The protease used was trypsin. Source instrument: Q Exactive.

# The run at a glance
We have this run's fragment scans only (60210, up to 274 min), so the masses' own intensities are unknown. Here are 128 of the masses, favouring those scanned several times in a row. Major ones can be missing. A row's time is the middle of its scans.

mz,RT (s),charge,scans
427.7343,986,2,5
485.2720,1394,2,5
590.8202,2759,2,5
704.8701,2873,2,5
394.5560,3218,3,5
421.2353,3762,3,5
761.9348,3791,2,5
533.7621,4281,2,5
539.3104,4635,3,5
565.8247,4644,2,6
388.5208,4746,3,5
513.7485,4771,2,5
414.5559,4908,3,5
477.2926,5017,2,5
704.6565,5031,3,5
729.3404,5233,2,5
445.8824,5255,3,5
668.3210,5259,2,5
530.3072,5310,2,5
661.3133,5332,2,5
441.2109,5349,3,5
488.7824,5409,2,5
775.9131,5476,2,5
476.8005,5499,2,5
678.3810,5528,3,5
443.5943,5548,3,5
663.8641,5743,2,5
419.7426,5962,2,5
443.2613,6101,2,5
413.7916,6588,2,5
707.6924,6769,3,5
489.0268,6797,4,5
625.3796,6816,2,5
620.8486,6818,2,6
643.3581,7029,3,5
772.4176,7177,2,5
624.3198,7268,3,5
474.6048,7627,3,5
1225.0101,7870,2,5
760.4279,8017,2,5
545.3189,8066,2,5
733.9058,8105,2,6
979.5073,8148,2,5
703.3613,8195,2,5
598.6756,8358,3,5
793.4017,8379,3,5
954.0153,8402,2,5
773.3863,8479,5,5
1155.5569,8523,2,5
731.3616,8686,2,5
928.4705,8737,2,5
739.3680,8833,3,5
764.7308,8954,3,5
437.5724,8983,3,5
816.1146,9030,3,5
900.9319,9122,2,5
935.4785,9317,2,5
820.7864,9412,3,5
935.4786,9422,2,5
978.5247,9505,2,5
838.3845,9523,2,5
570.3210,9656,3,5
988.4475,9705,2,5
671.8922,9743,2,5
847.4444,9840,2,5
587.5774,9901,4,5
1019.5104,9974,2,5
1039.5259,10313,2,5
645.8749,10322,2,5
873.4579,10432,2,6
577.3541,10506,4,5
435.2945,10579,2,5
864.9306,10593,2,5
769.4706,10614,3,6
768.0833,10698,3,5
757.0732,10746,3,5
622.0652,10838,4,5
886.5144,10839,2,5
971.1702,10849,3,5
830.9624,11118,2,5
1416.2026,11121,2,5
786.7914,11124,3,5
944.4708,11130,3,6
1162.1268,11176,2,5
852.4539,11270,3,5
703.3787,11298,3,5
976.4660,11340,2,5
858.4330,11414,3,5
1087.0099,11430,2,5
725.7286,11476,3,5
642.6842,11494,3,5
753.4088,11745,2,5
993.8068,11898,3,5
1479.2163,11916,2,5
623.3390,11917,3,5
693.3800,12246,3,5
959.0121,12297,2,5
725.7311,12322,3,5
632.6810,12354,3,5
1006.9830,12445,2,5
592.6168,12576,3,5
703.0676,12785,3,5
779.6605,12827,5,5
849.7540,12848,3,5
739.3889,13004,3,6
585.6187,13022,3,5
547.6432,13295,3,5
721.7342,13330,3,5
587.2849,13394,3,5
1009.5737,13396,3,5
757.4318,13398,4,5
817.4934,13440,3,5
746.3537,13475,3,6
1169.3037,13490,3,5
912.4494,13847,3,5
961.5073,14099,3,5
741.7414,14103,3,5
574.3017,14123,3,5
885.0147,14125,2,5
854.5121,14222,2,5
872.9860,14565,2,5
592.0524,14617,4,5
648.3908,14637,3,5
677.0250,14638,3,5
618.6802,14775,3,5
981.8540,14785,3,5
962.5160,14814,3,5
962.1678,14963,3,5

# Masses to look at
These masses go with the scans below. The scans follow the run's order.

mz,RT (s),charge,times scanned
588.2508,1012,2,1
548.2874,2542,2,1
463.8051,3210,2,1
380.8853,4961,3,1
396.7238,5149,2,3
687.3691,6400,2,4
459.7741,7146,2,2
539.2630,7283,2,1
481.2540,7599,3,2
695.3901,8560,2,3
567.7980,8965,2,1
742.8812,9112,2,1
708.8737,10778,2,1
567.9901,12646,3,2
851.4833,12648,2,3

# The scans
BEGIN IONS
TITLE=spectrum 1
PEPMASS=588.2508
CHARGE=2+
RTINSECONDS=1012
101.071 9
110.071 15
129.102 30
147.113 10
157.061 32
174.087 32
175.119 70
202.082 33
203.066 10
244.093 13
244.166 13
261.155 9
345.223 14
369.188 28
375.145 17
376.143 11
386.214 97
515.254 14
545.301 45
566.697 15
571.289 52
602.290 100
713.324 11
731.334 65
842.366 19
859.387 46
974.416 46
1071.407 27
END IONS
Rank 1: NSDQESEPNR (0.99)
Explained peaks: 602.290 y5; 386.214 y3; 175.119 y1; 731.334 y6; 859.387 y7; 974.416 y8; 202.082 b2; 174.087 a2; 369.188 y3-NH3; 842.366 y7-NH3; 515.254 y4; 244.093 internal DQ; 713.324 y6-H2O; 203.066 internal SD; 101.071 Q immonium

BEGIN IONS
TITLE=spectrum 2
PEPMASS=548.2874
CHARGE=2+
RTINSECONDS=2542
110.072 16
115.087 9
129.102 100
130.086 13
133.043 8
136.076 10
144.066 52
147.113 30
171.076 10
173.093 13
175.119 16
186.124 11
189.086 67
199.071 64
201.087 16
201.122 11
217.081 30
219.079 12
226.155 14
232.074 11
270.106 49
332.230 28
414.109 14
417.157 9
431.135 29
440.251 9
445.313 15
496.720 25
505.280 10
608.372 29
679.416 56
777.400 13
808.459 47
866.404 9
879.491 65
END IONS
Rank 1: DTAEAYLGKK (0.99)
Explained peaks: 129.102 y1-H2O; 189.086 a2; 879.491 y8; 199.071 b2-H2O; 679.416 y6; 270.106 b3-H2O; 808.459 y7; 147.113 y1; 217.081 b2; 608.372 y5; 332.230 y3; 201.087 internal AE; 445.313 y4; 173.093 internal TA; 130.086 y1-NH3; 186.124 internal GK; 136.076 Y immonium; 440.251 y8++; 417.157 b4

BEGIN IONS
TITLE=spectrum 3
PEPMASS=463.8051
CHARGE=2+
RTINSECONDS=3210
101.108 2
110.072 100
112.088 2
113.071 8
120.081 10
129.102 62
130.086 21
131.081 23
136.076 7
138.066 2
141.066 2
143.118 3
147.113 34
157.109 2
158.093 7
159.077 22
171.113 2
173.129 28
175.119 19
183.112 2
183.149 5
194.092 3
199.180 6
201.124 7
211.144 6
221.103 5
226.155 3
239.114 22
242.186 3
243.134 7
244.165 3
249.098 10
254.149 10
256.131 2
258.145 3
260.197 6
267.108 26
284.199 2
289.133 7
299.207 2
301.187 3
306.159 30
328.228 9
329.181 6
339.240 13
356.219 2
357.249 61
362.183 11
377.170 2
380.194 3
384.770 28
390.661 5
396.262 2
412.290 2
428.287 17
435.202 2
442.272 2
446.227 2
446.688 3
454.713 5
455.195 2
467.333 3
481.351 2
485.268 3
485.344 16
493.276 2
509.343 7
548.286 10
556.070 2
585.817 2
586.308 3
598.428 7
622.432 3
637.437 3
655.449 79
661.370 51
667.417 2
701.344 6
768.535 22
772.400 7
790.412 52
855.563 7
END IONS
Rank 1: ASLGLKPLK (0.99)
Explained peaks: 655.449 y6; 129.102 y1-H2O; 357.249 y3; 147.113 y1; 384.770 y7++; 131.081 a2; 159.077 b2; 768.535 y7; 130.086 y1-NH3; 428.287 y8++; 485.344 y4; 339.240 y3-H2O; 254.149 b3-H2O; 328.228 y6++; 855.563 y8; 598.428 y5; 260.197 y2; 329.181 b4; 242.186 y2-H2O; 258.145 internal SLG; 301.187 a4; 467.333 y4-H2O; 244.165 a3; 396.262 internal GLKP; 412.290 internal LGLK; 667.417 b7; 299.207 internal GLK; 101.108 K immonium; 284.199 internal LGL; 141.066 b2-H2O
Another precursor seems to contribute: HELLEMR (2+, m/z 464.24): 175.119 y1; 267.108 b2; 306.159 y2; 380.194 b3; 435.202 y3; 493.276 b4; 548.286 y4; 661.370 y5; 790.412 y6

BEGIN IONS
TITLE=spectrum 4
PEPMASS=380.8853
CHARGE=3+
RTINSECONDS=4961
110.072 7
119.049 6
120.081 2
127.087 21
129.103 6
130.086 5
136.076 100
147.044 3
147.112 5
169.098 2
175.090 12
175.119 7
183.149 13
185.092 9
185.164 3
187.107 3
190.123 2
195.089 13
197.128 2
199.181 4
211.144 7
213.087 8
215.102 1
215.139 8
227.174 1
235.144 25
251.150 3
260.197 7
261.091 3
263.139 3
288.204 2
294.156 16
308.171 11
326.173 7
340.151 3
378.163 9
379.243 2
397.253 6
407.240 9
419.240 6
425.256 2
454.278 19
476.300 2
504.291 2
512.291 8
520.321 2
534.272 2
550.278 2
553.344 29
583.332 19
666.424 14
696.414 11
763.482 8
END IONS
Rank 1: YVDPLVGHLK (0.99)
Explained peaks: 136.076 Y immonium; 553.344 y5; 235.144 a2; 454.278 y4; 294.156 internal VGH; 666.424 y6; 183.149 internal PL-CO; 195.089 internal GH; 308.171 internal GHL; 378.163 b3; 407.240 internal LVGH; 185.092 internal DP-CO; 213.087 internal DP; 763.482 y7; 260.197 y2; 110.072 H immonium; 326.173 internal DPL; 211.144 internal PL; 129.103 y1-H2O; 397.253 y3; 147.112 y1; 130.086 y1-NH3; 263.139 b2; 251.150 internal HL; 187.107 internal VD-CO; 379.243 y3-H2O; 504.291 internal PLVGH; 215.102 internal VD

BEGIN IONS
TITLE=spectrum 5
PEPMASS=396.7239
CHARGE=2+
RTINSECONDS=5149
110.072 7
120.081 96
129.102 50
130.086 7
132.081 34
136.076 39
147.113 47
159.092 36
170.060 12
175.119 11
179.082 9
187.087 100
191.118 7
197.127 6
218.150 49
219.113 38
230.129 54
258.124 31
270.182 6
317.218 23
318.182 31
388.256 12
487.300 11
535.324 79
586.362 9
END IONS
Rank 1: AWFAVAK (0.99)
Explained peaks: 120.081 F immonium; 535.324 y5; 230.129 a2; 129.102 y1-H2O; 218.150 y2; 147.113 y1; 219.113 internal FA; 159.092 W immonium; 258.124 b2; 318.182 internal FAV; 317.218 y3; 388.256 y4; 130.086 y1-NH3; 191.118 internal FA-CO

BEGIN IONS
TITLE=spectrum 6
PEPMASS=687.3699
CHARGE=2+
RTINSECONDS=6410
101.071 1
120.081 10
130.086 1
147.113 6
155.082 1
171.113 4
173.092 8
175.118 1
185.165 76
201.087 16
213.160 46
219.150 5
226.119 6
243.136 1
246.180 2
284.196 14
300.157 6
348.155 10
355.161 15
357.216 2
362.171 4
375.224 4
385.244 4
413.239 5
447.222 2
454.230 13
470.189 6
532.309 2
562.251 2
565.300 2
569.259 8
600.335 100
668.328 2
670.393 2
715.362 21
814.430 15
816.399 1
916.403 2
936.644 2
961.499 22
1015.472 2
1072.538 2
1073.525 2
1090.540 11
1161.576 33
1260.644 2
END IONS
Rank 1: LVAEFVDPQEVK (0.99)
Explained peaks: 600.335 y5; 185.165 a2; 213.160 b2; 1161.576 y10; 961.499 y8; 715.362 y6; 201.087 internal AE; 814.430 y7; 355.161 internal PQE; 284.196 b3; 454.230 internal PQEV; 1090.540 y9; 348.155 internal AEF; 120.081 F immonium; 173.092 internal AE-CO; 226.119 internal PQ; 147.113 y1; 300.157 internal VAE; 470.189 internal DPQE; 413.239 b4; 171.113 internal VA; 385.244 a4; 362.171 internal FVD; 375.224 y3; 1072.538 y9-H2O; 246.180 y2; 447.222 internal VAEF; 357.216 y3-H2O; 1260.644 y11; 130.086 y1-NH3; 101.071 Q immonium

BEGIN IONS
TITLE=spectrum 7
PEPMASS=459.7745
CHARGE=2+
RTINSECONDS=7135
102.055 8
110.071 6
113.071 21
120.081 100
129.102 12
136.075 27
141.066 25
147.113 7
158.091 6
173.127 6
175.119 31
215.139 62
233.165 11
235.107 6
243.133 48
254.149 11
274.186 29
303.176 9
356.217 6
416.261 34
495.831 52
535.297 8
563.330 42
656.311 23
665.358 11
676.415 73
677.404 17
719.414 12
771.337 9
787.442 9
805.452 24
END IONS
Rank 1: LELFLAGR (0.99)
Explained peaks: 120.081 F immonium; 676.415 y6; 215.139 a2; 243.133 b2; 563.330 y5; 416.261 y4; 175.119 y1; 805.452 y7; 787.442 y7-H2O; 303.176 y3; 102.055 E immonium; 356.217 b3; 158.091 y1-NH3

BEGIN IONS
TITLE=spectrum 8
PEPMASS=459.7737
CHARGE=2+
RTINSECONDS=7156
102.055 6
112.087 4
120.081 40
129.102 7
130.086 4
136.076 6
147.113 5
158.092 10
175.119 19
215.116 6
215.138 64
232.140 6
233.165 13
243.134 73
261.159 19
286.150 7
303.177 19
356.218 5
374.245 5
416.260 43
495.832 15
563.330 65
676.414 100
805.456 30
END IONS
The same precursor as scan 7 and at about the same time. Shared peaks include scan 7's b2, b3, y1, y3, y4, y5, y6 and y7.
Rank 1: LELFLAGR (0.99)
Explained peaks: 676.414 y6; 243.134 b2; 563.330 y5; 215.138 a2; 416.260 y4; 120.081 F immonium; 805.456 y7; 261.159 internal LF; 303.177 y3; 175.119 y1; 233.165 internal LF-CO; 158.092 y1-NH3; 286.150 y3-NH3; 102.055 E immonium; 232.140 y2; 215.116 y2-NH3; 356.218 b3; 374.245 internal LFL; 112.087 R-NH3 immonium

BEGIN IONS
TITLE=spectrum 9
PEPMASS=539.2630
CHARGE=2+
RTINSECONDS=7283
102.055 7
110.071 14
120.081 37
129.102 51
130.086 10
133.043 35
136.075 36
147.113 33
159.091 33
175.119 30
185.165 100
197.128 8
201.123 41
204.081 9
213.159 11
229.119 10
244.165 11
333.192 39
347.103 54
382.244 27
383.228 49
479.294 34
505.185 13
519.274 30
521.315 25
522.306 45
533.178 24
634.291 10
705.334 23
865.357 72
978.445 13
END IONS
Rank 1: VLC(+57.02)ADWWK (0.99)
Explained peaks: 185.165 a2; 865.357 y6; 347.103 internal C(+57.02)AD; 129.102 y1-H2O; 333.192 y2; 133.043 C(cam) immonium; 147.113 y1; 159.091 W immonium; 519.274 y3; 533.178 internal C(+57.02)ADW; 705.334 y5; 978.445 y7; 213.159 b2; 634.291 y4; 130.086 y1-NH3

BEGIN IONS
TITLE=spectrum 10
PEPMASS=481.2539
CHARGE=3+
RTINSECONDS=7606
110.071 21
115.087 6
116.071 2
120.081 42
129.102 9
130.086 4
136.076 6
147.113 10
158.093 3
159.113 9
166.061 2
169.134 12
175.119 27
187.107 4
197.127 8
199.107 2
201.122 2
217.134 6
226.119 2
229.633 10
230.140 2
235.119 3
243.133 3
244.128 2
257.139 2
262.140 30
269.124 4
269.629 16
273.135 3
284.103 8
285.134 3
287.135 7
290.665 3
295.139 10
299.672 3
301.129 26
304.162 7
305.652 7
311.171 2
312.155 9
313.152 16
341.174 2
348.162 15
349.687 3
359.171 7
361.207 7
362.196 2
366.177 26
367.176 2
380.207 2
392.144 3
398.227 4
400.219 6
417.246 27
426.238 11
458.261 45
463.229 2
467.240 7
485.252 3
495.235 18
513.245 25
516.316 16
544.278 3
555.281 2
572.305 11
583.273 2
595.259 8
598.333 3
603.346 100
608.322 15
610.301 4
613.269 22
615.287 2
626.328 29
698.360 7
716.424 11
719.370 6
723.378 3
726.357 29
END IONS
Rank 1: EVHFLPFNPVDK (0.99)
Explained peaks: 458.261 y4; 120.081 F immonium; 262.140 y2; 626.328 b5; 366.177 b3; 513.245 b4; 110.071 H immonium; 495.235 b4-H2O; 608.322 b5-H2O; 348.162 b3-H2O; 572.305 y5; 147.113 y1; 229.633 y4++; 312.155 internal PVD; 129.102 y1-H2O; 361.207 y3; 359.171 internal PFN; 719.370 y6; 130.086 y1-NH3; 723.378 b6; 598.333 a5; 485.252 a4; 555.281 y5-NH3; 362.196 b6++; 311.171 internal NPV; 244.128 y2-H2O; 201.122 a2

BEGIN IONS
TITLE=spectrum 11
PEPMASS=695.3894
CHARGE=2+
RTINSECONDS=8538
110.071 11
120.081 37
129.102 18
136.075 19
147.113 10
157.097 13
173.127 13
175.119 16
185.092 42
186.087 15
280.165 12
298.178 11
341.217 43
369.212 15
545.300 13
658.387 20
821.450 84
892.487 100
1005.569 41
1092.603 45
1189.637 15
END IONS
Rank 1: ISPSLAYLEQIR (0.99)
Explained peaks: 892.487 y7; 821.450 y6; 1092.603 y9; 185.092 internal SP; 1005.569 y8; 658.387 y5; 136.075 Y immonium; 175.119 y1; 369.212 internal PSLA; 157.097 internal SP-CO; 545.300 y4; 173.127 a2; 280.165 b3-H2O; 298.178 b3

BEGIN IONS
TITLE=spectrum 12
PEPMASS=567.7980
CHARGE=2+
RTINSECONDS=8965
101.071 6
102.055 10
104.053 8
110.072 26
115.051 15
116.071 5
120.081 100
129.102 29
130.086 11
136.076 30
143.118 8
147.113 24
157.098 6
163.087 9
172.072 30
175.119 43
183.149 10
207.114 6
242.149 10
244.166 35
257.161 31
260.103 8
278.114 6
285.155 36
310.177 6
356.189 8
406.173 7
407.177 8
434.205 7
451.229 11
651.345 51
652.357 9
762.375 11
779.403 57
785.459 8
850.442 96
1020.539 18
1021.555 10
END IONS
Rank 1: (+43.01)-AGLAQSLFER (0.90)
Explained peaks: 120.081 F immonium; 850.442 y7; 779.403 y6; 651.345 y5; 175.119 y1; 285.155 b3; 257.161 a3; 172.072 b2; 1020.539 y9; 115.051 b1; 762.375 y6-NH3; 451.229 y3; 102.055 E immonium; 242.149 internal GLA; 356.189 b4; 434.205 y3-NH3; 101.071 Q immonium

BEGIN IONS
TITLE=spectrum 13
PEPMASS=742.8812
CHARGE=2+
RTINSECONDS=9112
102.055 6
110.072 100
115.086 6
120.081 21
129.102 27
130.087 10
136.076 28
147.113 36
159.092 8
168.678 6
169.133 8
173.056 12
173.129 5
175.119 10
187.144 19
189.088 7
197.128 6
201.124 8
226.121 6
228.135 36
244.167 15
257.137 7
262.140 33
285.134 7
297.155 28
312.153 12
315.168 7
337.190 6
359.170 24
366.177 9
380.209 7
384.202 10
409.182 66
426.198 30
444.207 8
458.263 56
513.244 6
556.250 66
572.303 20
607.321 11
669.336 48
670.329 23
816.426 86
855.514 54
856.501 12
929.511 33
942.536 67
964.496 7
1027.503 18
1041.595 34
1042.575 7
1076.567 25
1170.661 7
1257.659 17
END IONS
Compared with scan 10, the neutral mass is about 43.01 Da heavier. Recurring here: scan 10's y1, y2, y4 and y5. Shifted by that mass: scan 10's b3 to 409.182, b4 to 556.250, b5 to 669.336.
Rank 1: (+43.01)-EVHFLPFNPVDK (0.90)
Explained peaks: 110.072 H immonium; 816.426 y7; 556.250 b4; 409.182 b3; 458.263 y4; 669.336 b5; 147.113 y1; 929.511 y8; 262.140 y2; 426.198 internal NPVD; 129.102 y1-H2O; 1076.567 y9; 359.170 internal PFN; 120.081 F immonium; 572.303 y5; 1027.503 b8; 173.056 b1; 312.153 internal PVD; 607.321 y10++; 384.202 internal VHF; 130.087 y1-NH3; 169.133 internal PV-CO; 285.134 internal HF; 197.128 internal PV; 102.055 E immonium

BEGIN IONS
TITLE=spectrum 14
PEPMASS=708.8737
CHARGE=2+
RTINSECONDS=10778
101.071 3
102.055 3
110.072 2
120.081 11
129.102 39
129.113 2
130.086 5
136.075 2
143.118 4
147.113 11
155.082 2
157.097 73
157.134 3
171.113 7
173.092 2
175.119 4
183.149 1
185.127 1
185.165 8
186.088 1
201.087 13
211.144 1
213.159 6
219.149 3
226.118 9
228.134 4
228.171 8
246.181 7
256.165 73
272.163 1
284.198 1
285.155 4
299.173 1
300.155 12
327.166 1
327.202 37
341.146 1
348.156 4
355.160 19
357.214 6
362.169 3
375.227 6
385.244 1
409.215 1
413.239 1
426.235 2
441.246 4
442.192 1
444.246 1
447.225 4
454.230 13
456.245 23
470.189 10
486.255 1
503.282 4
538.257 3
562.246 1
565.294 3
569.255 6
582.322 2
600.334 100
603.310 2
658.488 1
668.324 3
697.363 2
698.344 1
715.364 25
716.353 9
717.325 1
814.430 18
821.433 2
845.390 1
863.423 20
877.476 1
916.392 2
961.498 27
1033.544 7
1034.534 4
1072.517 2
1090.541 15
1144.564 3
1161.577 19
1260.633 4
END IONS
Relative to scan 6, the neutral mass is about 43.01 Da heavier. The peaks in common include that scan's y2, y3, y5, y6, y7, y8, y9 and y10. Moved by the same mass: scan 6's b2 to 256.165, b3 to 327.202, b4 to 456.245.
Rank 1: (+43.01)-LVAEFVDPQEVK (0.90)
Explained peaks: 600.334 y5; 157.097 b1; 256.165 b2; 129.102 a1; 327.202 b3; 961.498 y8; 715.364 y6; 456.245 b4; 1161.577 y10; 355.160 internal PQE; 814.430 y7; 1090.541 y9; 454.230 internal PQEV; 201.087 internal AE; 300.155 internal VAE; 147.113 y1; 120.081 F immonium; 470.189 internal DPQE; 226.118 internal PQ; 228.171 a2; 171.113 internal VA; 246.181 y2; 375.227 y3; 357.214 y3-H2O; 130.086 y1-NH3; 143.118 internal VA-CO; 348.156 internal AEF; 503.282 y4; 447.225 internal VAEF; 101.071 Q immonium; 102.055 E immonium; 362.169 internal FVD; 582.322 y5-H2O; 603.310 b5; 173.092 internal AE-CO; 341.146 internal DPQ; 486.255 y4-NH3

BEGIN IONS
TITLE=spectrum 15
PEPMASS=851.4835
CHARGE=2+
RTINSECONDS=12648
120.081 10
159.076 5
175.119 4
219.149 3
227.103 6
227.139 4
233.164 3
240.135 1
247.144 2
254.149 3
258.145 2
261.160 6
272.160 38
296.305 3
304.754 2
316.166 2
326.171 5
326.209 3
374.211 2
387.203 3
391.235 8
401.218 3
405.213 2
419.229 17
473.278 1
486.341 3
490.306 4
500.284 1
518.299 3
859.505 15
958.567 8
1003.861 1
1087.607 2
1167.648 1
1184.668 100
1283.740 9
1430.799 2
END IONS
Rank 1: SALFVPEVPFEVLVR (0.99)
Explained peaks: 1184.668 y10; 272.160 b3; 419.229 b4; 859.505 y7; 120.081 F immonium; 1283.740 y11; 958.567 y8; 391.235 a4; 227.103 internal PE; 261.160 internal LF; 159.076 b2; 326.171 internal VPE; 490.306 a5; 175.119 y1; 233.164 internal LF-CO; 518.299 b5; 486.341 y4; 219.149 internal FV-CO; 254.149 b3-H2O; 401.218 b4-H2O; 1087.607 y9; 247.144 internal FV; 1430.799 y12; 1167.648 y10-NH3; 500.284 b5-H2O

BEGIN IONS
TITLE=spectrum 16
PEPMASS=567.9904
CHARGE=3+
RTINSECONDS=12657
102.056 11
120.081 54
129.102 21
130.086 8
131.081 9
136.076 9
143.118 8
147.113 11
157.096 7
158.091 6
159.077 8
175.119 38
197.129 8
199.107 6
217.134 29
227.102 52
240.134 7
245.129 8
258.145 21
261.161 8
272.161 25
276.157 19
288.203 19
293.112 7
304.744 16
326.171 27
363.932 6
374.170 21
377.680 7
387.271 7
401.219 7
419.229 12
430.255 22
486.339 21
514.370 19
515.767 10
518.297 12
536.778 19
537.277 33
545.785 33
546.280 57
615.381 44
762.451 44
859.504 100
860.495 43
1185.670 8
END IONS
The same neutral mass as scan 15, in a different charge state and at about the same time. The peaks in common include that scan's b2, b3, b4, b5, y1, y4 and y7.
Rank 1: SALFVPEVPFEVLVR (0.98)
Explained peaks: 859.504 y7; 120.081 F immonium; 227.102 internal PE; 615.381 y5; 762.451 y6; 175.119 y1; 217.134 internal PF-CO; 326.171 internal VPE; 272.161 b3; 430.255 y7++; 374.170 internal PFE; 486.339 y4; 518.297 b5; 419.229 b4; 102.056 E immonium; 131.081 a2; 245.129 internal PF; 197.129 internal VP; 159.077 b2; 261.161 internal LF; 401.219 b4-H2O; 387.271 y3; 199.107 internal PE-CO; 158.091 y1-NH3

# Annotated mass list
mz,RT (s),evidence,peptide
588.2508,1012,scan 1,NSDQESEPNR
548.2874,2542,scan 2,DTAEAYLGKK
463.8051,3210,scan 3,ASLGLKPLK
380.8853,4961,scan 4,YVDPLVGHLK
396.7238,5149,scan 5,AWFAVAK
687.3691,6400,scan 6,LVAEFVDPQEVK
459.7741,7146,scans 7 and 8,LELFLAGR
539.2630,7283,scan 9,VLC(+57.02)ADWWK
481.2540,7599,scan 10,EVHFLPFNPVDK
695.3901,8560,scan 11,ISPSLAYLEQIR
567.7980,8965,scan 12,(+43.01)-AGLAQSLFER
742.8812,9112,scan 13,(+43.01)-EVHFLPFNPVDK
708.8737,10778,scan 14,(+43.01)-LVAEFVDPQEVK
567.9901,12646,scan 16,SALFVPEVPFEVLVR
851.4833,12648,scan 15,SALFVPEVPFEVLVR